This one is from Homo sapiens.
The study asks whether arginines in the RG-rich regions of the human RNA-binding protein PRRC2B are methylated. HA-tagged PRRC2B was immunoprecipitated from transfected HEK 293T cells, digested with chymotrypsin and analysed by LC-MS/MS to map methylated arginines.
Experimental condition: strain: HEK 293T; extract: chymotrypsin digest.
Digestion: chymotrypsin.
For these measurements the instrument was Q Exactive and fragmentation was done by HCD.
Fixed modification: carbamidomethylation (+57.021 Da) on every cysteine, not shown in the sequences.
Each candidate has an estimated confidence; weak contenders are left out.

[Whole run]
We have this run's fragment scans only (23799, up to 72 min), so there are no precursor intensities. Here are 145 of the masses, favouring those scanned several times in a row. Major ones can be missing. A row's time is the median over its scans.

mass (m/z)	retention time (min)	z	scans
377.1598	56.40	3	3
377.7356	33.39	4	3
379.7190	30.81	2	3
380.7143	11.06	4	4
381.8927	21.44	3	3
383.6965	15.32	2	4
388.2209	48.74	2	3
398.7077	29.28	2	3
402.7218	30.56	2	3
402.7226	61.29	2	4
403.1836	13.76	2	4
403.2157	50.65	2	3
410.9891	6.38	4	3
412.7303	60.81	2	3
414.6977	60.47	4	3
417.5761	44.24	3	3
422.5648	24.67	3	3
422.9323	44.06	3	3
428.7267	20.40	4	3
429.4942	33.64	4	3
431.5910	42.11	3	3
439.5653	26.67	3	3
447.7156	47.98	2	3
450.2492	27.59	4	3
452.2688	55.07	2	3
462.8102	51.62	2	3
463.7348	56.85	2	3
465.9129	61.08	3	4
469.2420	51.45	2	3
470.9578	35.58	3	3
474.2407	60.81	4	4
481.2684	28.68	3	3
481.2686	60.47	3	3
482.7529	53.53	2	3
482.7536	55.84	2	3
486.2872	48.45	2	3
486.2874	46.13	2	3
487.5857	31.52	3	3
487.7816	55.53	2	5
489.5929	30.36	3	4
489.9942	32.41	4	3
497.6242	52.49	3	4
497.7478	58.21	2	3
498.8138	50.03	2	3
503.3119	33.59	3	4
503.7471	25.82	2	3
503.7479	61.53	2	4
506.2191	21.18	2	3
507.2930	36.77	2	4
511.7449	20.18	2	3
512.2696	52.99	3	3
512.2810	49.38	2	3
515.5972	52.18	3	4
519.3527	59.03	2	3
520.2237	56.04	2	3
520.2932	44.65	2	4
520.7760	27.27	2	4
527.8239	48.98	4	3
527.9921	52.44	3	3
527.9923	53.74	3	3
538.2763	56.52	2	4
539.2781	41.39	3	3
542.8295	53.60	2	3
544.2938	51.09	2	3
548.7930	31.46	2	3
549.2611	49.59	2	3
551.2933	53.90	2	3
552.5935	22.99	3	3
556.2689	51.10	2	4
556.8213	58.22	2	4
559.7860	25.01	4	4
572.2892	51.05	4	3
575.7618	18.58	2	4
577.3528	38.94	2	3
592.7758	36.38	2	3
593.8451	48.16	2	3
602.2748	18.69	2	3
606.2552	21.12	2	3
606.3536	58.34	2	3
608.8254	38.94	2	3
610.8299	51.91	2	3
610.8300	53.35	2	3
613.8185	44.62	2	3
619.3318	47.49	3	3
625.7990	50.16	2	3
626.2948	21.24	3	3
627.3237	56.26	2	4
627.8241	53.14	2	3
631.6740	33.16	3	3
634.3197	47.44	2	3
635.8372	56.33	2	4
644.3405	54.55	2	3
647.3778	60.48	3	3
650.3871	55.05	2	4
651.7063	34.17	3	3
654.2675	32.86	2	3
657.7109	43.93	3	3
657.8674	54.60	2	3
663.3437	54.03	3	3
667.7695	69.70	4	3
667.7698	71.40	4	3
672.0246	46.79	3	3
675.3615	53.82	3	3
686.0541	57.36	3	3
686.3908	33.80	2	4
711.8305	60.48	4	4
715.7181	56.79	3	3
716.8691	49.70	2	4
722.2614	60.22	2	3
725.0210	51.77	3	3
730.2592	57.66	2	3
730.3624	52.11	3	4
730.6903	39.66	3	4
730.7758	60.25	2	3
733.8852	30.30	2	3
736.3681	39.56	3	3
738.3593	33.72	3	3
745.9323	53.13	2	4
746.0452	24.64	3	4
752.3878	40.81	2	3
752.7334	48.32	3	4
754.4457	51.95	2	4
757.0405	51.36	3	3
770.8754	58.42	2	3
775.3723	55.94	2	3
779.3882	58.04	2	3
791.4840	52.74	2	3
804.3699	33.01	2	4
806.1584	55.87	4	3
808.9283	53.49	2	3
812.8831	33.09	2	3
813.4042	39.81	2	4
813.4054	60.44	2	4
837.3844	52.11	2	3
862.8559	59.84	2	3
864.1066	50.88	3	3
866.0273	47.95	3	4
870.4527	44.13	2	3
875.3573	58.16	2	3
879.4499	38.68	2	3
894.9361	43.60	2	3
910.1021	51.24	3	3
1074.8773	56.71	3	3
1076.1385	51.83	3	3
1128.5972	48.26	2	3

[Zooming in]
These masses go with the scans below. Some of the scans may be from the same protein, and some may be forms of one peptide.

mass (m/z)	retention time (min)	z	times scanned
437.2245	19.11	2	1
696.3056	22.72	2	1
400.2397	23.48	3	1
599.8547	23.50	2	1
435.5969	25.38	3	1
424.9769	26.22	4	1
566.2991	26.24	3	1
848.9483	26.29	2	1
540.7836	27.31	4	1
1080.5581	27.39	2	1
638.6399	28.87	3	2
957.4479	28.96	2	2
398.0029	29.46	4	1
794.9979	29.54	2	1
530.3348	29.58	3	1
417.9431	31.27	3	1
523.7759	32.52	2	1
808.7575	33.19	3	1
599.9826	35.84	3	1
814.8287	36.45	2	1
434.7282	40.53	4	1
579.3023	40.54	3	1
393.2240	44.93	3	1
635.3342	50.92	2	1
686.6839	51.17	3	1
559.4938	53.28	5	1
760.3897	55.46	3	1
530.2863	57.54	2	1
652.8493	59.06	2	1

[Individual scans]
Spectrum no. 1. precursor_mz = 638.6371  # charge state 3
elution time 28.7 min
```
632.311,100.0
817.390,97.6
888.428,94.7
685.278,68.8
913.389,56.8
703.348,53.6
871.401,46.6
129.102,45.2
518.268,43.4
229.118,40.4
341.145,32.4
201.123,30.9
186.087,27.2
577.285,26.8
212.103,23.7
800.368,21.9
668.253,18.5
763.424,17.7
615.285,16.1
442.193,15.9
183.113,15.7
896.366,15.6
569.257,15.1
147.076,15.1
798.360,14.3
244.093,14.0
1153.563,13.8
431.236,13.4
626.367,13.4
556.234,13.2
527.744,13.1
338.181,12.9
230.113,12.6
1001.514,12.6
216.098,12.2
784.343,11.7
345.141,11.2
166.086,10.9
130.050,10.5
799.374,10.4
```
Interpreted peaks: 147.076 is y1 +Q, 431.236 is y3 +RQ, 518.268 is y4 +S, 632.311 is y5 +N, 703.348 is y6 +A, 817.390 is y7 +N, 888.428 is y8 +A, 1001.514 is y9 +I, 229.118 is b2 +LD, 569.257 is b5 +PNE, 784.343 is b7 +TN, 913.389 is b8 +E, 130.050 is y1-NH3, 615.285 is y5-NH3, 799.374 is y7-H2O, 800.368 is y7-NH3, 871.401 is y8-NH3, 896.366 is b8-NH3, 201.123 is a2, 186.087 is int(AN), 212.103 is int(PN), 216.098 is int(TN), 244.093 is int(NE), 341.145 is int(PNE), 345.141 is int(NET), 442.193 is int(PNET), 556.234 is int(PNETN), 685.278 is int(PNETNE)
First choice: LDPNETNEIANANSRQQ 99%
From: Large ribosomal subunit protein eL19 (RPL19, P84098)

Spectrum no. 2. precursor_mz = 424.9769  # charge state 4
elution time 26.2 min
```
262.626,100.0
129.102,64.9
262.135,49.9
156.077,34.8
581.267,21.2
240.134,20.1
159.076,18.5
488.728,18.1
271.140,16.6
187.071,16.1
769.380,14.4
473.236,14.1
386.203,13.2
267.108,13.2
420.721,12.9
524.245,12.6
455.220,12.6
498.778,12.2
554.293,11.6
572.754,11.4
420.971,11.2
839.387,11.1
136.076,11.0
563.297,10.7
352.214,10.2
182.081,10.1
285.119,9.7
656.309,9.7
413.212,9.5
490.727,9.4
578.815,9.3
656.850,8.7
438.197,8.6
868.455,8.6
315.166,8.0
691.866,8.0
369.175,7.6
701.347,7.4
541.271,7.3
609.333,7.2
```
Interpreted peaks: 156.077 is y1 +H, 285.119 is y2 +E, 413.212 is y3 +K, 541.271 is y4 +Q, 271.140 is y4++, 769.380 is y6 +LD, 868.455 is y7 +V, 498.778 is y8++ +K, 563.297 is y9++ +E, 691.866 is y12++ +ASV, 315.166 is b3 +KDA, 386.203 is b4 +A, 473.236 is b5 +S, 701.347 is b7 +VE, 578.815 is b11++, 267.108 is y2-H2O, 524.245 is y4-NH3, 262.135 is y4-H2O++, 262.626 is y4-NH3++, 369.175 is b4-NH3, 455.220 is b5-H2O, 554.293 is b6-H2O, 420.721 is p-NH3++++, 159.076 is int(AS), 187.071 is int(DA), 420.971 is p-NH3++++ isotope
First choice: KDAASVEKVLDQKEH 99%
From: Heterogeneous nuclear ribonucleoprotein A/B (HNRNPAB, Q99729)

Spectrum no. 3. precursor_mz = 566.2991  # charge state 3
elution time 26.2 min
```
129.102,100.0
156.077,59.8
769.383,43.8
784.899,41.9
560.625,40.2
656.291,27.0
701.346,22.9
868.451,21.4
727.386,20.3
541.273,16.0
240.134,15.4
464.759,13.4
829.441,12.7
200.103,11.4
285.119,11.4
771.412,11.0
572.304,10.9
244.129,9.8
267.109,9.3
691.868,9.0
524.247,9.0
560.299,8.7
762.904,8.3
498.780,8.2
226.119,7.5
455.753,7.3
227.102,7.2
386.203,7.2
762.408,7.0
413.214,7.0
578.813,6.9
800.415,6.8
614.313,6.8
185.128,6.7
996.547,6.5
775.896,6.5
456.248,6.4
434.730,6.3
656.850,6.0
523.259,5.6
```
The same neutral mass as scan 2, in a different charge state and at about the same time. Shared peaks include scan 2's y1, y2, y3, y4, y6, y7, y8++ and y12++.
Interpreted peaks: 156.077 is y1 +H, 285.119 is y2 +E, 413.214 is y3 +K, 541.273 is y4 +Q, 769.383 is y6 +LD, 868.451 is y7 +V, 434.730 is y7++, 996.547 is y8 +K, 498.780 is y8++, 691.868 is y12++, 727.386 is y13++ +A, 784.899 is y14++ +D, 244.129 is b2 +KD, 386.203 is b4 +AA, 572.304 is b6 +SV, 701.346 is b7 +E, 829.441 is b8 +K, 464.759 is b9++ +V, 578.813 is b11++ +LD, 771.412 is b14++ +QKE, 267.109 is y2-H2O, 523.259 is y4-H2O, 524.247 is y4-NH3, 775.896 is y14-H2O++, 226.119 is b2-H2O, 227.102 is b2-NH3, 455.753 is b9-H2O++, 456.248 is b9-NH3++, 762.408 is b14-H2O++, 762.904 is b14-NH3++, 560.299 is p-H2O+++, 560.625 is p-NH3+++
First choice: KDAASVEKVLDQKEH 99%
From: Heterogeneous nuclear ribonucleoprotein A/B (HNRNPAB, Q99729)

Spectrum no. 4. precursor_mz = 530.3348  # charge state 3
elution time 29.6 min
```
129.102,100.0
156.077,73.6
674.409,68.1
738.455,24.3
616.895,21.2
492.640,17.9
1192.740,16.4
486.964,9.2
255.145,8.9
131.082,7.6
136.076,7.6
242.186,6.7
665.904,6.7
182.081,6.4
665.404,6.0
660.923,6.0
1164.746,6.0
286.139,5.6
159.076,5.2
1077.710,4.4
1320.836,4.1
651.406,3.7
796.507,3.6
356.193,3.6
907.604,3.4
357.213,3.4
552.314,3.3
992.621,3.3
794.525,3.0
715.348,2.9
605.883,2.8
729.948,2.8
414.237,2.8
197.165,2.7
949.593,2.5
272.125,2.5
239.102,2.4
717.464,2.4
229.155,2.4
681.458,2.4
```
Interpreted peaks: 156.077 is y1 +H, 255.145 is y2 +V, 356.193 is y3 +T, 552.314 is y5 +PV, 949.593 is y8 +IRK, 616.895 is y11++ +GLI, 674.409 is y12++ +D, 738.455 is y13++ +K, 492.640 is y13+++, 242.186 is b2 +IK, 357.213 is b3 +D, 414.237 is b4 +G, 717.464 is b13++, 665.404 is y12-H2O++, 729.948 is y13-NH3++, 286.139 is int(DGL), 665.904 is y12-H2O++ isotope
First choice: IKDGLIIRKPVTVH 99%
From: Large ribosomal subunit protein eL19 (RPL19, P84098)

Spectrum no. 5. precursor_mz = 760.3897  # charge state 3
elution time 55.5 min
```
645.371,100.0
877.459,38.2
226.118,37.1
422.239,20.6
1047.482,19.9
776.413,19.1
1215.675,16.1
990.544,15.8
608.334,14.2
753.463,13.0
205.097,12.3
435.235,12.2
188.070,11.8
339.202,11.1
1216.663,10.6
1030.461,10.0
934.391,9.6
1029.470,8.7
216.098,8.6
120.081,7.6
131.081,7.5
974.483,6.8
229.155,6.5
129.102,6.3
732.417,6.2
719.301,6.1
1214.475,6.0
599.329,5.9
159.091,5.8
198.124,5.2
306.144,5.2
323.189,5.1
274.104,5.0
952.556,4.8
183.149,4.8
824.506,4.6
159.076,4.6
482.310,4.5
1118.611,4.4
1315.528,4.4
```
Interpreted peaks: none made
First choice: no confident match

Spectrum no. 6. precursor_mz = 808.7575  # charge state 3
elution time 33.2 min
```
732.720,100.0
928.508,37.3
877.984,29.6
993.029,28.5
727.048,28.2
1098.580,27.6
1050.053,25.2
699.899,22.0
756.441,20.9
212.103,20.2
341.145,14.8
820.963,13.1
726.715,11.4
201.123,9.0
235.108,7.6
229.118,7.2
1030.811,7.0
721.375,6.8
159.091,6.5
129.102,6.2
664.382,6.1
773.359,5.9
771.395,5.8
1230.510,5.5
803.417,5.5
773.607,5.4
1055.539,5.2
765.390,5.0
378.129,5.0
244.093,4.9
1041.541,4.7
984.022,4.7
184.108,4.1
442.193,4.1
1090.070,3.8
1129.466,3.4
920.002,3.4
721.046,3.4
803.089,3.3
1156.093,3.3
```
Interpreted peaks: 664.382 is y11++, 699.899 is y12++ +A, 756.441 is y13++ +I, 820.963 is y14++ +E, 877.984 is y15++ +N, 928.508 is y16++ +T, 993.029 is y17++ +E, 1050.053 is y18++ +N, 1098.580 is y19++ +P, 732.720 is y19+++, 1156.093 is y20++ +D, 229.118 is b2 +LD, 920.002 is y16-NH3++, 984.022 is y17-H2O++, 1041.541 is y18-NH3++, 1090.070 is y19-NH3++, 201.123 is a2, 803.089 is p-NH3+++, 184.108 is int(PN-CO), 212.103 is int(PN), 244.093 is int(NE), 341.145 is int(PNE), 442.193 is int(PNET), 803.417 is p-NH3+++ isotope
First choice: LDPNETNEIANANSRQQIRKL 99%
From: Large ribosomal subunit protein eL19 (RPL19, P84098)

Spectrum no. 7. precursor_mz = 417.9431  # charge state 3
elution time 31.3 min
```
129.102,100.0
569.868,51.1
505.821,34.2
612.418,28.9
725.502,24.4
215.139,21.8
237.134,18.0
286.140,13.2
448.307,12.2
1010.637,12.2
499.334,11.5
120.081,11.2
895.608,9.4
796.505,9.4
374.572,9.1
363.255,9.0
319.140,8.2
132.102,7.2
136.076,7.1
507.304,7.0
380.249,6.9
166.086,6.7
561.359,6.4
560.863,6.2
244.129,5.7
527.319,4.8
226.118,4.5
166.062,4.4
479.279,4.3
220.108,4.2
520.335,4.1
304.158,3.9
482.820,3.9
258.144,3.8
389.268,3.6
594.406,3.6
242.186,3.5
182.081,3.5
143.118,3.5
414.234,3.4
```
Compared with scan 4, the neutral mass is about 337.18 Da lighter. Shared peaks include scan 4's b2 and b4. Shifted by that mass, divided by the ion's charge: scan 4's y5 to 215.139 (y2 here), y8 to 612.418 (y5 here), y11++ to 448.307 (y8++ here), y12++ to 505.821 (y9++ here), y13++ to 569.868 (y10++ here).
Interpreted peaks: 215.139 is y2 +PV, 499.334 is y4 +RK, 612.418 is y5 +I, 725.502 is y6 +I, 363.255 is y6++, 895.608 is y8 +GL, 448.307 is y8++, 1010.637 is y9 +D, 505.821 is y9++, 569.868 is y10++ +K, 380.249 is y10+++, 242.186 is b2 +IK, 414.234 is b4 +DG, 527.319 is b5 +L, 560.863 is y10-H2O++, 561.359 is y10-NH3++, 244.129 is int(KD), 286.140 is int(DGL)
First choice: IKDGLIIRKPV 99%
From: Large ribosomal subunit protein eL19 (RPL19, P84098)

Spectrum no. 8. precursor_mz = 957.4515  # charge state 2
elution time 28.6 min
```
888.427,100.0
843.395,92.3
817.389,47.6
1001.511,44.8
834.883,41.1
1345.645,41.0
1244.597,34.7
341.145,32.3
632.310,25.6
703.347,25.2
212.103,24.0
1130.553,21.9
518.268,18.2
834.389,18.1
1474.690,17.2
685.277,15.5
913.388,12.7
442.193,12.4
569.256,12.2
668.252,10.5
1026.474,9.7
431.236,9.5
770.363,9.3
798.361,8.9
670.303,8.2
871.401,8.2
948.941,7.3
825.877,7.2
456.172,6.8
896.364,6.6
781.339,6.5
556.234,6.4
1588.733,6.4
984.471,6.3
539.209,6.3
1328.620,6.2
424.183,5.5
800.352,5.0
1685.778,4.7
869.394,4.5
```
The same neutral mass as scan 1, in a different charge state and at about the same time. Recurring here: that scan's b8, y3, y4, y5, y6, y7, y8 and y9.
Interpreted peaks: 431.236 is y3 +RQQ, 518.268 is y4 +S, 632.310 is y5 +N, 703.347 is y6 +A, 817.389 is y7 +N, 888.427 is y8 +A, 1001.511 is y9 +I, 1130.553 is y10 +E, 1244.597 is y11 +N, 1345.645 is y12 +T, 1474.690 is y13 +E, 1588.733 is y14 +N, 1685.778 is y15 +P, 843.395 is y15++, 569.256 is b5, 670.303 is b6 +T, 913.388 is b8 +NE, 1026.474 is b9 +I, 871.401 is y8-NH3, 1328.620 is y12-NH3, 834.389 is y15-H2O++, 834.883 is y15-NH3++, 896.364 is b8-NH3, 948.941 is p-NH3++, 212.103 is int(PN), 341.145 is int(PNE), 442.193 is int(PNET), 456.172 is int(DPNE), 556.234 is int(PNETN), 685.277 is int(PNETNE)
First choice: LDPNETNEIANANSRQQ 99%
From: Large ribosomal subunit protein eL19 (RPL19, P84098)

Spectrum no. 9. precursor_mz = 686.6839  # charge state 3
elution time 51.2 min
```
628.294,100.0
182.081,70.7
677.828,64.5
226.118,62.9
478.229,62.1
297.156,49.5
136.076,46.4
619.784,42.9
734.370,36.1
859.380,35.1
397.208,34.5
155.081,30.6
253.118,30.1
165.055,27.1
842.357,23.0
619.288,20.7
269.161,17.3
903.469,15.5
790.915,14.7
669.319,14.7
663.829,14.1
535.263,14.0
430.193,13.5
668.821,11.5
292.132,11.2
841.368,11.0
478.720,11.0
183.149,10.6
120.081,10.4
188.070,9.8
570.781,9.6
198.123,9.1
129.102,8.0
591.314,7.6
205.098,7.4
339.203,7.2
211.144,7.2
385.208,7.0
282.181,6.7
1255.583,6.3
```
Interpreted peaks: 182.081 is y1 +Y, 253.118 is y2 +A, 478.229 is y5 +PGA, 591.314 is y6 +L, 859.380 is b9, 430.193 is b9++, 478.720 is b10++ +P, 535.263 is b11++ +I, 570.781 is b12++ +A, 1255.583 is b13 +D, 628.294 is b13++, 677.828 is b14++ +V, 734.370 is b15++ +I, 790.915 is b16++ +L, 903.469 is b19++ +PGA, 841.368 is b9-H2O, 842.357 is b9-NH3, 619.288 is b13-H2O++, 619.784 is b13-NH3++, 668.821 is b14-H2O++, 669.319 is b14-NH3++, 155.081 is int(PG), 183.149 is int(PI-CO), 211.144 is int(PI), 226.118 is int(GAP), 282.181 is int(API), 297.156 is int(PGAA), 339.203 is int(GAPI), 397.208 is int(PIAD), 136.076 is imm Y
First choice: QGHHGDVGAPIADVILPGAAY 99%
From: NADH-ubiquinone oxidoreductase 75 kDa subunit, mitochondrial (NDUFS1, P28331)

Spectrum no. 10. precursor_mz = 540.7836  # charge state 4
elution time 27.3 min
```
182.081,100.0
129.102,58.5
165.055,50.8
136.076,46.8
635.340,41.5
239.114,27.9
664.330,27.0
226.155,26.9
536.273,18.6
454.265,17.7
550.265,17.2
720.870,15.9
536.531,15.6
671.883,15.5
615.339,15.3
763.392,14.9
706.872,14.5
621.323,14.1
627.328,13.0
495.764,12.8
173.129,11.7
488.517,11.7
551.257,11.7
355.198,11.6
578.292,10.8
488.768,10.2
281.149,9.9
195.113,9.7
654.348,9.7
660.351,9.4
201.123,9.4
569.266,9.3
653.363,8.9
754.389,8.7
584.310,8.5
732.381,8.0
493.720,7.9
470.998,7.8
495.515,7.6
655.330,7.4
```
Interpreted peaks: 182.081 is y1 +Y, 281.149 is y2 +V, 635.340 is y5 +PKE, 763.392 is y6 +Q, 732.381 is y12++, 239.114 is b2 +HT, 569.266 is b6, 493.720 is b9++ +KCE, 550.265 is b10++ +I, 584.310 is b16+++, 627.328 is b17+++ +E, 660.351 is b18+++ +V, 551.257 is b6-H2O, 655.330 is b12-NH3++, 754.389 is b14-H2O++, 536.531 is p-NH3++++, 173.129 is int(TV-CO), 201.123 is int(TV), 226.155 is int(PK), 355.198 is int(PKE), 454.265 is int(PKEV), 136.076 is imm Y
First choice: HTVSGSKCEIKVAQPKEVY 99%
From: Heterogeneous nuclear ribonucleoprotein A/B (HNRNPAB, Q99729)

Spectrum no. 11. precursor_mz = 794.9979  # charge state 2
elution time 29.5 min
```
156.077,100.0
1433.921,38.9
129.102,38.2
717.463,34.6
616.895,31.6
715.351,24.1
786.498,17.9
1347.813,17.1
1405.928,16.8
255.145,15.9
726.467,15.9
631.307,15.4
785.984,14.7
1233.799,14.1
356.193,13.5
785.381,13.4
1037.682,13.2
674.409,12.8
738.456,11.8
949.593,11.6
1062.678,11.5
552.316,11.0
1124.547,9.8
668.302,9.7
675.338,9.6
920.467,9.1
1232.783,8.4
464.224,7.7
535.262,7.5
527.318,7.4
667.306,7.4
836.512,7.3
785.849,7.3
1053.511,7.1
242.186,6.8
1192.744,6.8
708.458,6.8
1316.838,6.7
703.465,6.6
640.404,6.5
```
The same neutral mass as scan 4, at another charge and at about the same time. Shared peaks include scan 4's y1, y2, y3, y5, y8, y11++, y12++ and y13++.
Interpreted peaks: 156.077 is y1 +H, 255.145 is y2 +V, 356.193 is y3 +T, 552.316 is y5 +PV, 836.512 is y7 +RK, 949.593 is y8 +I, 1062.678 is y9 +I, 1232.783 is y11 +GL, 616.895 is y11++, 1347.813 is y12 +D, 674.409 is y12++, 738.456 is y13++ +K, 242.186 is b2 +IK, 527.318 is b5 +DGL, 640.404 is b6 +I, 1037.682 is b9 +IRK, 1233.799 is b11 +PV, 1433.921 is b13 +TV, 717.463 is b13++, 1316.838 is b12-H2O, 708.458 is b13-H2O++, 1405.928 is a13
First choice: IKDGLIIRKPVTVH 99%
From: Large ribosomal subunit protein eL19 (RPL19, P84098)

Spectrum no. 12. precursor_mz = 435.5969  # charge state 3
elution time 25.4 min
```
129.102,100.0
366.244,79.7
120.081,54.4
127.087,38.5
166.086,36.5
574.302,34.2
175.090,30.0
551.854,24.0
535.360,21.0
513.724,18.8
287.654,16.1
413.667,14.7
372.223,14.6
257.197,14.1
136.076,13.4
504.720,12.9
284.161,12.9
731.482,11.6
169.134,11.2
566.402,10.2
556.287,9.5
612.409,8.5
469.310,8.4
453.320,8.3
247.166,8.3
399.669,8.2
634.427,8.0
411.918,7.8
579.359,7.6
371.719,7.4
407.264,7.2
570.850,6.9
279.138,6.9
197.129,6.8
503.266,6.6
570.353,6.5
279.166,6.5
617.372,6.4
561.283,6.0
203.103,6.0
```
Interpreted peaks: 166.086 is y1 +F, 407.264 is y3 +KI, 535.360 is y4 +K, 634.427 is y5 +V, 731.482 is y6 +P, 366.244 is y6++, 551.854 is y9++ +KKD, 617.372 is y10++ +M, 411.918 is y10+++, 574.302 is b5, 287.654 is b5++, 570.353 is b10++, 556.287 is b5-H2O, 279.138 is b5-NH3++, 175.090 is a2, 169.134 is int(PV-CO), 197.129 is int(PV), 257.197 is int(KK), 372.223 is int(KKD), 453.320 is int(PVKK), 503.266 is int(MKKD), 566.402 is int(PVKKI), 120.081 is imm F, 570.850 is b10++ isotope
First choice: AMKKDPVKKIF 99%
From: Heterogeneous nuclear ribonucleoprotein A/B (HNRNPAB, Q99729)

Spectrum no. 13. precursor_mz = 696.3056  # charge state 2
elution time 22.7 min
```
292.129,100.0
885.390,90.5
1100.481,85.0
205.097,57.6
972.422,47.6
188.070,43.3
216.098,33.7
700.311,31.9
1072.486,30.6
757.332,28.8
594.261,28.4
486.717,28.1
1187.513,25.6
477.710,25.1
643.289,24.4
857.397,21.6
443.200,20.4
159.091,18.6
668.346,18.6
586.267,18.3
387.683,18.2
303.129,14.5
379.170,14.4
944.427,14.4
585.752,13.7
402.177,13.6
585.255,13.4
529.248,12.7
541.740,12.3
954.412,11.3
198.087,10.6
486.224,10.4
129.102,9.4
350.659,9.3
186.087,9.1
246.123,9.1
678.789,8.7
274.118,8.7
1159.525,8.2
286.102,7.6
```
Interpreted peaks: 205.097 is y1 +W, 292.129 is y2 +S, 529.248 is b7, 586.267 is b8 +G, 643.289 is b9 +G, 700.311 is b10 +G, 350.659 is b10++, 757.332 is b11 +G, 379.170 is b11++, 885.390 is b12 +Q, 443.200 is b12++, 972.422 is b13 +S, 486.717 is b13++, 1100.481 is b14 +Q, 1187.513 is b15 +S, 594.261 is b15++, 274.118 is y2-H2O, 402.177 is y3-H2O, 954.412 is b13-H2O, 477.710 is b13-H2O++, 541.740 is b14-H2O++, 585.255 is b15-H2O++, 585.752 is b15-NH3++, 857.397 is a12, 944.427 is a13, 1072.486 is a14, 1159.525 is a15, 186.087 is int(GQ), 198.087 is int(QS-H2O), 216.098 is int(QS), 303.129 is int(SQS), 159.091 is imm W
First choice: RGSGGGGGGGGQSQSW 99%
From: Heterogeneous nuclear ribonucleoprotein A/B (HNRNPAB, Q99729)

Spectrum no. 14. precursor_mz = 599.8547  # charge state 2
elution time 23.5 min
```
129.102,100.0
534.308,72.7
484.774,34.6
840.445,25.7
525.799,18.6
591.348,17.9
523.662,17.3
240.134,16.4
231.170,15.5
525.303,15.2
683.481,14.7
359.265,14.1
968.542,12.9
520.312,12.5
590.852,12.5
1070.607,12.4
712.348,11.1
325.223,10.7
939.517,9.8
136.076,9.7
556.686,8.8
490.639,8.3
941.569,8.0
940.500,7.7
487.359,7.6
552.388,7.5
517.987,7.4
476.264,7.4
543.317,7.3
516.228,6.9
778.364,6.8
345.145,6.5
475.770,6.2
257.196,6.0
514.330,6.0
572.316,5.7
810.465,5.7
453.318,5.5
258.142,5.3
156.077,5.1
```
Interpreted peaks: 231.170 is y2 +VL, 359.265 is y3 +K, 487.359 is y4 +K, 683.481 is y6 +PV, 941.569 is y8 +EE, 1070.607 is y9 +E, 258.142 is b2 +KE, 516.228 is b4 +EE, 712.348 is b6 +PV, 840.445 is b7 +K, 968.542 is b8 +K, 484.774 is b8++, 534.308 is b9++ +V, 240.134 is b2-H2O, 475.770 is b8-H2O++, 476.264 is b8-NH3++, 525.303 is b9-H2O++, 525.799 is b9-NH3++, 590.852 is p-H2O++, 591.348 is p-NH3++, 257.196 is int(KK), 325.223 is int(PVK), 453.318 is int(PVKK), 552.388 is int(PVKKV)
First choice: KEEEPVKKVL 99%
From: Heterogeneous nuclear ribonucleoprotein A/B (HNRNPAB, Q99729)

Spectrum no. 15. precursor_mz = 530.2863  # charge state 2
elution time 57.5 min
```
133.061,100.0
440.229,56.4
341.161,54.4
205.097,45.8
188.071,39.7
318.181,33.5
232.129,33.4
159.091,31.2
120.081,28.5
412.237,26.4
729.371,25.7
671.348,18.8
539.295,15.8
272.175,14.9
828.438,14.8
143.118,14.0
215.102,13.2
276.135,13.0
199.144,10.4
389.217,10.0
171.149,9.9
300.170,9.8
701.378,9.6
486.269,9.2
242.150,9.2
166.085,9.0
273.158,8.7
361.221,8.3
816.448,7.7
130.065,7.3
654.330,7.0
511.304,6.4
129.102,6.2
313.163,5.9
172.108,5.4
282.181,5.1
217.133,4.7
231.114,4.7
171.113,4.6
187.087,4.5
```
Interpreted peaks: none made
First choice: no reliable match

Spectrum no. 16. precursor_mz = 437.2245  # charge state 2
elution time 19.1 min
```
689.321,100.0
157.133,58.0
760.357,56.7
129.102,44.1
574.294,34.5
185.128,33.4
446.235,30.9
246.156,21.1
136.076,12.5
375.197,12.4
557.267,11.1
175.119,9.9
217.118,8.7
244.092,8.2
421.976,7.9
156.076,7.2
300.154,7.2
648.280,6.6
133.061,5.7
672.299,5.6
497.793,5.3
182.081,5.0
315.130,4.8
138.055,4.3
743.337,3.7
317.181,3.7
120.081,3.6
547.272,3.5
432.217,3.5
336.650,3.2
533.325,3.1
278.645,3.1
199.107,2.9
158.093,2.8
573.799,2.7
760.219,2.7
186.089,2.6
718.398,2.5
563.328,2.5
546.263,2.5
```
Interpreted peaks: 175.119 is y1 +R, 246.156 is y2 +A, 375.197 is y3 +E, 446.235 is y4 +A, 574.294 is y5 +Q, 689.321 is y6 +D, 760.357 is y7 +A, 185.128 is b2 +LA, 300.154 is b3 +D, 158.093 is y1-NH3, 557.267 is y5-NH3, 278.645 is y5-H2O++, 672.299 is y6-NH3, 336.650 is y6-NH3++, 743.337 is y7-NH3, 157.133 is a2, 244.092 is int(DQ), 315.130 is int(ADQ)
First choice: LADQAEAR 99%
From: Large ribosomal subunit protein eL19 (RPL19, P84098)

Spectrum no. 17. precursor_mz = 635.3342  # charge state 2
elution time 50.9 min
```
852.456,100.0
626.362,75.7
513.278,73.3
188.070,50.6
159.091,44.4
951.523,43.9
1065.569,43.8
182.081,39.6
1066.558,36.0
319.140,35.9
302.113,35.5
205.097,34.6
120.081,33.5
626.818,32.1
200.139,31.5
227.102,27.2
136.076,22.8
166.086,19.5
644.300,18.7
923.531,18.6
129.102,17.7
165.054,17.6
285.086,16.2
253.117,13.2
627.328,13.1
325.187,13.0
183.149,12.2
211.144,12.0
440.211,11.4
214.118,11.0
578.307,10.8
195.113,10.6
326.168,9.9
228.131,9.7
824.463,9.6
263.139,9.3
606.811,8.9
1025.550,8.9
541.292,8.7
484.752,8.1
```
Interpreted peaks: 205.097 is y1 +W, 319.140 is y2 +N, 644.300 is y5 +PEV, 513.278 is b5, 626.362 is b6 +I, 852.456 is b8 +PE, 951.523 is b9 +V, 1065.569 is b10 +N, 302.113 is y2-NH3, 824.463 is a8, 923.531 is a9, 626.818 is p-NH3++, 183.149 is int(IP-CO), 211.144 is int(IP), 214.118 is int(VN), 227.102 is int(PE), 326.168 is int(DIP), 440.211 is int(PEVN), 159.091 is imm W
First choice: ARGIDIPEVNW 99%
From: ATP-dependent RNA helicase DDX55 (DDX55, Q8NHQ9)

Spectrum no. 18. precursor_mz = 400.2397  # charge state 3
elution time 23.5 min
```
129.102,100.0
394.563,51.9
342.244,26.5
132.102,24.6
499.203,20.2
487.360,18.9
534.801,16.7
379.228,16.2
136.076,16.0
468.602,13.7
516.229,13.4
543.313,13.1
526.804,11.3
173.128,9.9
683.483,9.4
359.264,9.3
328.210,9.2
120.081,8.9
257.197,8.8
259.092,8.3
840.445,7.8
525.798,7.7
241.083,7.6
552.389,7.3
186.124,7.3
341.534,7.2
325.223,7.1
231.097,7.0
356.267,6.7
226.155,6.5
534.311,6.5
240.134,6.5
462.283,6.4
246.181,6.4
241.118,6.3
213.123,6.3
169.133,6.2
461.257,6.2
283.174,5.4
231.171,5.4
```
Same neutral mass as scan 14, at another charge and at about the same time. Recurring here: that scan's b4, b7, b9++, y2, y3, y4 and y6.
Interpreted peaks: 132.102 is y1 +L, 231.171 is y2 +V, 359.264 is y3 +K, 487.360 is y4 +K, 683.483 is y6 +PV, 342.244 is y6++, 516.229 is b4, 840.445 is b7 +PVK, 534.311 is b9++ +KV, 462.283 is y8-H2O++, 526.804 is y9-H2O++, 240.134 is b2-H2O, 241.118 is b2-NH3, 499.203 is b4-NH3, 525.798 is b9-NH3++, 394.563 is p-NH3+++, 231.097 is int(EE-CO), 241.083 is int(EE-H2O), 257.197 is int(KK), 259.092 is int(EE), 325.223 is int(PVK), 356.267 is int(VKK), 552.389 is int(PVKKV)
First choice: KEEEPVKKVL 99%
From: Heterogeneous nuclear ribonucleoprotein A/B (HNRNPAB, Q99729)

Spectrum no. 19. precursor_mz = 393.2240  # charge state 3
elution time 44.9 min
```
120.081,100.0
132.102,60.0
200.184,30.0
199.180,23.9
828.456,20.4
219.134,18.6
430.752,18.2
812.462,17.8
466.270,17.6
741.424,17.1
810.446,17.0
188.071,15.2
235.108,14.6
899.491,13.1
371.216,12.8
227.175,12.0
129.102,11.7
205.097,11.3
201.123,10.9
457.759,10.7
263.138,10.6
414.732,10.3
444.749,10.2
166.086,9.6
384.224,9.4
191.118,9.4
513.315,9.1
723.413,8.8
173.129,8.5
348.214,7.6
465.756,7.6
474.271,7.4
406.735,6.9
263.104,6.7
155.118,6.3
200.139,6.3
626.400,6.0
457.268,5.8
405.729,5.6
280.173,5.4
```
Interpreted peaks: 132.102 is y1 +L, 219.134 is y2 +S, 513.315 is b4, 626.400 is b5 +L, 741.424 is b6 +D, 371.216 is b6++, 444.749 is b7++ +F, 201.123 is y2-H2O, 723.413 is b6-H2O, 235.108 is int(DF-CO), 263.104 is int(DF), 120.081 is imm F
First choice: RLKDLDFASL 99%
From: ATP-dependent RNA helicase DDX55 (DDX55, Q8NHQ9)

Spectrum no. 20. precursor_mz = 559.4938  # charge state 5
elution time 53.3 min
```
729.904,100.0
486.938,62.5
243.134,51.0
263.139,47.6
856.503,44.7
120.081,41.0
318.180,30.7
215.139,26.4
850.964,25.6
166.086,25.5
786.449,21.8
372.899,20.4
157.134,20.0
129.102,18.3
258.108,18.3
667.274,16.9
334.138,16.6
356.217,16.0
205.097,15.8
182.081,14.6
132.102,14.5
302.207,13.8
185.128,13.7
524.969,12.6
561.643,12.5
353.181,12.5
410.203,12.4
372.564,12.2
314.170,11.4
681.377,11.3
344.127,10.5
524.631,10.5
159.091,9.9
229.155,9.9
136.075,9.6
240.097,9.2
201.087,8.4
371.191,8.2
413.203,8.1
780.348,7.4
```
Interpreted peaks: 166.086 is y1 +F, 372.564 is y9+++, 681.377 is y11++ +MD, 729.904 is y12++ +P, 486.938 is y12+++, 786.449 is y13++ +L, 524.631 is y13+++, 850.964 is y14++ +E, 205.097 is b2 +FG, 334.138 is b3 +E, 667.274 is b6 +FGE, 780.348 is b7 +I, 157.134 is int(AI-CO), 185.128 is int(AI), 201.087 is int(EA), 215.139 is int(EI-CO), 243.134 is int(EI), 314.170 is int(IEA), 344.127 is int(PMD), 356.217 is int(IEL), 120.081 is imm F, 524.969 is y13+++ isotope
First choice: FGEFGEIEAIELPMDPKLNKRRGF 90%
From: Heterogeneous nuclear ribonucleoprotein A/B (HNRNPAB, Q99729)

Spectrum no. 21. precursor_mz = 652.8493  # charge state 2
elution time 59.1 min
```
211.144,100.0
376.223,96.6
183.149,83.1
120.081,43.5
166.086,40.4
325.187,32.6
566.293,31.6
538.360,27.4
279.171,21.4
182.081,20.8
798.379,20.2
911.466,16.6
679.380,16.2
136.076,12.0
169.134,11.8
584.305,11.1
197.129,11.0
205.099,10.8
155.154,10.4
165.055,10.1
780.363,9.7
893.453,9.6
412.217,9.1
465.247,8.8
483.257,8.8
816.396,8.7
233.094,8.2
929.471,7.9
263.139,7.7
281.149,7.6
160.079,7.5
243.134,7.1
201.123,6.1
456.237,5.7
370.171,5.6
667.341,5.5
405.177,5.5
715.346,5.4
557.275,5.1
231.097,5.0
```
Interpreted peaks: 166.086 is y1 +F, 279.171 is y2 +L, 376.223 is y3 +P, 233.094 is b2 +MT, 557.275 is b5 +PVQ, 715.346 is b7 +SA, 816.396 is b8 +T, 929.471 is b9 +I, 798.379 is b8-H2O, 911.466 is b9-H2O, 205.099 is a2, 325.187 is int(PVQ), 412.217 is int(PVQS), 483.257 is int(PVQSA), 584.305 is int(PVQSAT), 120.081 is imm F
First choice: MTPVQSATIPLF 99%
From: ATP-dependent RNA helicase DDX55 (DDX55, Q8NHQ9)

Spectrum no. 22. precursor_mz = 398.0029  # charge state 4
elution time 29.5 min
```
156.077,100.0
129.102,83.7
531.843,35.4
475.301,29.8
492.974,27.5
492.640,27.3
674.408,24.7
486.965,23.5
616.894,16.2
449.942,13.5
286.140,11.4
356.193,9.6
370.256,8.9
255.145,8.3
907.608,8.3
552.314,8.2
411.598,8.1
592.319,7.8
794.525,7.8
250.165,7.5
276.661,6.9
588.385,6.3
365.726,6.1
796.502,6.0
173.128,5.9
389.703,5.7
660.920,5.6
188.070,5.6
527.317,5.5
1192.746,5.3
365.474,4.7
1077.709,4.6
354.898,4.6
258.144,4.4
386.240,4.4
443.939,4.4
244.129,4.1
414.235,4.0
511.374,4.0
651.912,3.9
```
The same neutral mass as scan 4, in a different charge state and at about the same time. Recurring here: that scan's b4, y1, y2, y3, y5, y11++, y12++ and y13+++.
Interpreted peaks: 156.077 is y1 +H, 255.145 is y2 +V, 356.193 is y3 +T, 552.314 is y5 +PV, 276.661 is y5++, 475.301 is y8++ +IRK, 531.843 is y9++ +I, 354.898 is y9+++, 588.385 is y10++ +L, 616.894 is y11++ +G, 411.598 is y11+++, 674.408 is y12++ +D, 449.942 is y12+++, 492.640 is y13+++ +K, 414.235 is b4, 527.317 is b5 +L, 386.240 is a4, 244.129 is int(KD), 286.140 is int(DGL), 511.374 is int(IIRK), 492.974 is y13+++ isotope
First choice: IKDGLIIRKPVTVH 99%
From: Large ribosomal subunit protein eL19 (RPL19, P84098)

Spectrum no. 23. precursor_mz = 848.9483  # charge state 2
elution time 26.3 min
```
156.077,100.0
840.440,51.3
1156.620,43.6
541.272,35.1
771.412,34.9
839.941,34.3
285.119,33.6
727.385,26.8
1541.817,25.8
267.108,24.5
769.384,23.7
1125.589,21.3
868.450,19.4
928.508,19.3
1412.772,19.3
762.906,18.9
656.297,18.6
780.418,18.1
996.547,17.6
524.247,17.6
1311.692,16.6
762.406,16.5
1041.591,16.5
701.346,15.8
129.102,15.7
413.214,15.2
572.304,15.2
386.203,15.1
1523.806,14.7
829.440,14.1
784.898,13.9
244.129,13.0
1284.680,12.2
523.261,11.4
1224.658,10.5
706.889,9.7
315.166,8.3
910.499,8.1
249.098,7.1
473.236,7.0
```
Same neutral mass as scan 2, in a different charge state and at about the same time. Recurring here: scan 2's b5, b7, y1, y2, y3, y4, y6 and y7.
Interpreted peaks: 156.077 is y1 +H, 285.119 is y2 +E, 413.214 is y3 +K, 541.272 is y4 +Q, 656.297 is y5 +D, 769.384 is y6 +L, 868.450 is y7 +V, 996.547 is y8 +K, 1125.589 is y9 +E, 1224.658 is y10 +V, 1311.692 is y11 +S, 727.385 is y13++ +AA, 784.898 is y14++ +D, 244.129 is b2 +KD, 315.166 is b3 +A, 386.203 is b4 +A, 473.236 is b5 +S, 572.304 is b6 +V, 701.346 is b7 +E, 829.440 is b8 +K, 928.508 is b9 +V, 1041.591 is b10 +L, 1156.620 is b11 +D, 1284.680 is b12 +Q, 1412.772 is b13 +K, 706.889 is b13++, 1541.817 is b14 +E, 771.412 is b14++, 267.108 is y2-H2O, 523.261 is y4-H2O, 524.247 is y4-NH3, 910.499 is b9-H2O, 1523.806 is b14-H2O, 762.406 is b14-H2O++, 762.906 is b14-NH3++, 839.941 is p-H2O++, 840.440 is p-NH3++
First choice: KDAASVEKVLDQKEH 99%
From: Heterogeneous nuclear ribonucleoprotein A/B (HNRNPAB, Q99729)

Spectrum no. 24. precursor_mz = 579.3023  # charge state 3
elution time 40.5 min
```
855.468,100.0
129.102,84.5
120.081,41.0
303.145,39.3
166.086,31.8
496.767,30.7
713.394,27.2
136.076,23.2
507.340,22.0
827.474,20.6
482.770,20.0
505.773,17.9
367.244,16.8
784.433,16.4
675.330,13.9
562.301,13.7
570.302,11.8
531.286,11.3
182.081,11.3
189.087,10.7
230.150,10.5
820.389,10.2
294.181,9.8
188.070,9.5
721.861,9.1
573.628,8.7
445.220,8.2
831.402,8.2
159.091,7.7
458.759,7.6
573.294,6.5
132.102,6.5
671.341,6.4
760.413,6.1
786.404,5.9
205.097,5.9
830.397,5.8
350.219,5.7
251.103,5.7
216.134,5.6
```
Interpreted peaks: 166.086 is y1 +F, 294.181 is y2 +K, 820.389 is y6, 531.286 is y8++ +LK, 760.413 is y12++, 675.330 is b6, 458.759 is b8++ +LK, 671.341 is b11++ +DYF, 721.861 is b12++ +T, 189.087 is a2, 573.294 is p-H2O+++, 573.628 is p-NH3+++, 120.081 is imm F, 136.076 is imm Y
First choice: DTSKKDLKDYFTKF 90%
From: Heterogeneous nuclear ribonucleoprotein A/B (HNRNPAB, Q99729)

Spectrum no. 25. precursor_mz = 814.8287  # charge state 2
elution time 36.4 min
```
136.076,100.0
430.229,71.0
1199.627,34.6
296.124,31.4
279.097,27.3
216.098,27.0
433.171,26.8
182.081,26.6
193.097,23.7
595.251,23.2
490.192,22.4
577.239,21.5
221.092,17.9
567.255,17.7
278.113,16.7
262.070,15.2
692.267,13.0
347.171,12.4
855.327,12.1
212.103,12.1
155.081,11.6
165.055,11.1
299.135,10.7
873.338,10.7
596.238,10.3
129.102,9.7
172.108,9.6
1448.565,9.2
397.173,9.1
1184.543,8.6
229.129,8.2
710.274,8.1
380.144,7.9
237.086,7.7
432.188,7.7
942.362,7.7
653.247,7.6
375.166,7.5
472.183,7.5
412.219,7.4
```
Interpreted peaks: 182.081 is y1 +Y, 296.124 is y2 +N, 397.173 is y3 +T, 221.092 is b2 +GY, 278.113 is b3 +G, 375.166 is b4 +P, 432.188 is b5 +G, 595.251 is b6 +Y, 710.274 is b7 +D, 873.338 is b8 +Y, 279.097 is y2-NH3, 380.144 is y3-NH3, 577.239 is b6-H2O, 692.267 is b7-H2O, 855.327 is b8-H2O, 942.362 is b9-H2O, 193.097 is a2, 347.171 is a4, 567.255 is a6, 155.081 is int(GP), 212.103 is int(GPG), 216.098 is int(SQ), 433.171 is int(PGYD), 596.238 is int(PGYDY), 136.076 is imm Y
First choice: GYGPGYDYSQGSTNY 99%
From: Heterogeneous nuclear ribonucleoprotein A/B (HNRNPAB, Q99729)

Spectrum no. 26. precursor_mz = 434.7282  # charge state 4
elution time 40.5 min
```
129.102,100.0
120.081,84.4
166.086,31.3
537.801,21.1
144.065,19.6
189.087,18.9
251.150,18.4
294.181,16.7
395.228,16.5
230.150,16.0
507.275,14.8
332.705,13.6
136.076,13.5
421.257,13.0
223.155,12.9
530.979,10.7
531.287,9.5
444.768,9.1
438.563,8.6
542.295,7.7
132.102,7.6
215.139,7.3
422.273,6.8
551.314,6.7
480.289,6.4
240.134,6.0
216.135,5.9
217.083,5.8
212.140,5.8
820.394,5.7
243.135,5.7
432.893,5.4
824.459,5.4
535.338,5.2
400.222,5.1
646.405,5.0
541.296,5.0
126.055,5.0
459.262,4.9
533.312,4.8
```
The same neutral mass as scan 24, in a different charge state and at about the same time. Recurring here: scan 24's y1, y2, y6 and y8++.
Interpreted peaks: 166.086 is y1 +F, 294.181 is y2 +K, 395.228 is y3 +T, 542.295 is y4 +F, 820.394 is y6 +DY, 531.287 is y8++ +LK, 507.275 is y12+++, 217.083 is b2 +DT, 189.087 is a2, 120.081 is imm F, 136.076 is imm Y
First choice: DTSKKDLKDYFTKF 99%
From: Heterogeneous nuclear ribonucleoprotein A/B (HNRNPAB, Q99729)

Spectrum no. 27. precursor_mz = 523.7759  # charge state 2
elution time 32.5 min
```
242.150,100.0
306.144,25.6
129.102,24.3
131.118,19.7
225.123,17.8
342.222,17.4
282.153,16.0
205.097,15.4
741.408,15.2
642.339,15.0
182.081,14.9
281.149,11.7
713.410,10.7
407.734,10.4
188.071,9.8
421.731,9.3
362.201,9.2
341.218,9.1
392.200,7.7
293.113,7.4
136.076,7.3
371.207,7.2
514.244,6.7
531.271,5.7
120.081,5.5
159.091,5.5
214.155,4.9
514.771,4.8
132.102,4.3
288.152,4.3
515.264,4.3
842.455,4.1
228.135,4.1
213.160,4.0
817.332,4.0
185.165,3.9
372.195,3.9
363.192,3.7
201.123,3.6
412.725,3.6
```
Interpreted peaks: 205.097 is y1 +W, 306.144 is y2 +T, 288.152 is b2 +RM, 514.244 is b4 +PE, 642.339 is b5 +K, 741.408 is b6 +V, 371.207 is b6++, 842.455 is b7 +T, 421.731 is b7++, 362.201 is b6-H2O++, 412.725 is b7-H2O++, 713.410 is a6, 514.771 is p-H2O++, 515.264 is p-NH3++, 159.091 is imm W
First choice: RMPEKVTW 99%
From: Large ribosomal subunit protein eL19 (RPL19, P84098)

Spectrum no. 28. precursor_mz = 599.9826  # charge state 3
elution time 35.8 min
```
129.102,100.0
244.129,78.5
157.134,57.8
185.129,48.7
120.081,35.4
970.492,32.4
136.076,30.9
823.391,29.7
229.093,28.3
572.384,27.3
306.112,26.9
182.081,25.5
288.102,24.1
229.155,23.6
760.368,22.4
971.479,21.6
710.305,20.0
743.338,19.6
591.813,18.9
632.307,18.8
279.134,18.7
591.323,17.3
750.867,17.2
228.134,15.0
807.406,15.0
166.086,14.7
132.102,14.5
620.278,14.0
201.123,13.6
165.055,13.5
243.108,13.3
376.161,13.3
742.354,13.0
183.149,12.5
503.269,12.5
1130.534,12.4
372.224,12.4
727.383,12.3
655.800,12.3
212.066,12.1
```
Interpreted peaks: 244.129 is y2 +PQ, 372.224 is y3 +K, 503.269 is y4 +M, 632.307 is y5 +E, 760.368 is y6 +Q, 970.492 is y8 +PL, 1130.534 is y9 +C, 750.867 is y12++ +NQK, 807.406 is y13++ +I, 185.129 is b2 +LA, 742.354 is y6-H2O, 743.338 is y6-NH3, 157.134 is a2, 727.383 is int(PLQEMK)
First choice: LAINQKCPLQEMKPQ 99%
From: ATP-dependent RNA helicase DDX55 (DDX55, Q8NHQ9)

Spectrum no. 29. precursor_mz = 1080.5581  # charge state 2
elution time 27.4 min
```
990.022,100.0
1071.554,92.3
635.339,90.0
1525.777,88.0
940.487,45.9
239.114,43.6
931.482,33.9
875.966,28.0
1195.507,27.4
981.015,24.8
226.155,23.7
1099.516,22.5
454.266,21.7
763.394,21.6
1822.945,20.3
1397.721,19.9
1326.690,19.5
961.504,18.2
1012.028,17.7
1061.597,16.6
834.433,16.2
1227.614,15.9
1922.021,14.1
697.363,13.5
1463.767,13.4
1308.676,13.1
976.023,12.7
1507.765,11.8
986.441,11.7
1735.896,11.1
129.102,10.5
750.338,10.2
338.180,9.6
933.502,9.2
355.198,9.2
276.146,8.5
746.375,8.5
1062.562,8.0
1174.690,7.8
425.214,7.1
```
Same neutral mass as scan 10, at another charge and at about the same time. Shared peaks include that scan's b2, y5 and y6.
Interpreted peaks: 635.339 is y5, 763.394 is y6 +Q, 834.433 is y7 +A, 933.502 is y8 +V, 1061.597 is y9 +K, 1174.690 is y10 +I, 1463.767 is y12 +CE, 1735.896 is y15 +GSK, 1822.945 is y16 +S, 1922.021 is y17 +V, 961.504 is y17++, 1012.028 is y18++ +T, 239.114 is b2 +HT, 338.180 is b3 +V, 425.214 is b4 +S, 697.363 is b7 +GSK, 986.441 is b9 +CE, 1099.516 is b10 +I, 1227.614 is b11 +K, 1326.690 is b12 +V, 1397.721 is b13 +A, 1525.777 is b14 +Q, 875.966 is b16++ +PK, 940.487 is b17++ +E, 990.022 is b18++ +V, 746.375 is y6-NH3, 1308.676 is b12-H2O, 1507.765 is b14-H2O, 931.482 is b17-H2O++, 981.015 is b18-H2O++, 1071.554 is p-H2O++, 226.155 is int(PK), 355.198 is int(PKE), 454.266 is int(PKEV)
First choice: HTVSGSKCEIKVAQPKEVY 99%
From: Heterogeneous nuclear ribonucleoprotein A/B (HNRNPAB, Q99729)

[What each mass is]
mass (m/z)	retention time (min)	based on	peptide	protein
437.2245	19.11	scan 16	LADQAEAR	RPL19
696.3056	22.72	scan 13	RGSGGGGGGGGQSQSW	HNRNPAB
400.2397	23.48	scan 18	KEEEPVKKVL	HNRNPAB
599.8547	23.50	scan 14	KEEEPVKKVL	HNRNPAB
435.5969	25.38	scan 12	AMKKDPVKKIF	HNRNPAB
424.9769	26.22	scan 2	KDAASVEKVLDQKEH	HNRNPAB
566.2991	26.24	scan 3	KDAASVEKVLDQKEH	HNRNPAB
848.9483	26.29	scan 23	KDAASVEKVLDQKEH	HNRNPAB
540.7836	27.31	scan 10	HTVSGSKCEIKVAQPKEVY	HNRNPAB
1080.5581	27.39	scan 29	HTVSGSKCEIKVAQPKEVY	HNRNPAB
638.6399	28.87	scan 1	LDPNETNEIANANSRQQ	RPL19
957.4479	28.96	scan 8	LDPNETNEIANANSRQQ	RPL19
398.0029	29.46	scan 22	IKDGLIIRKPVTVH	RPL19
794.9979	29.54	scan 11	IKDGLIIRKPVTVH	RPL19
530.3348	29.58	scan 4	IKDGLIIRKPVTVH	RPL19
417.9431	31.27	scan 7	IKDGLIIRKPV	RPL19
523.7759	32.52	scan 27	RMPEKVTW	RPL19
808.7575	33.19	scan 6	LDPNETNEIANANSRQQIRKL	RPL19
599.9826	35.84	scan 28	LAINQKCPLQEMKPQ	DDX55
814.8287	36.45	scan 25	GYGPGYDYSQGSTNY	HNRNPAB
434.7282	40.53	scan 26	DTSKKDLKDYFTKF	HNRNPAB
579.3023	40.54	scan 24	DTSKKDLKDYFTKF	HNRNPAB
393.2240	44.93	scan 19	RLKDLDFASL	DDX55
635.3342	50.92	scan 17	ARGIDIPEVNW	DDX55
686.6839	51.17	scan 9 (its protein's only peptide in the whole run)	QGHHGDVGAPIADVILPGAAY	NDUFS1 (rests on one peptide)
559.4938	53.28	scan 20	FGEFGEIEAIELPMDPKLNKRRGF	HNRNPAB
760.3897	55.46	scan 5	unlabelled	-
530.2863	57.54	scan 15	unlabelled	-
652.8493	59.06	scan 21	MTPVQSATIPLF	DDX55

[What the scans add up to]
- Scans 1, 4, 6, 7, 8, 11, 16, 22 and 27: 6 peptides of Large ribosomal subunit protein eL19 (RPL19, P84098). These scans cover residues 24-58, 88-95 and 155-162 of its 196 residues.
- Scans 2, 3, 10, 12, 13, 14, 18, 20, 23, 24, 25, 26 and 29: 8 peptides of Heterogeneous nuclear ribonucleoprotein A/B (HNRNPAB, Q99729). These scans cover residues 79-92, 118-132, 146-156, 174-197, 203-212, 217-235, 253-268 and 302-316 of its 332 residues.
- Scans 17, 19, 21 and 28: 4 peptides of ATP-dependent RNA helicase DDX55 (DDX55, Q8NHQ9). These scans cover residues 32-43, 329-339, 383-397 and 442-451 of its 600 residues.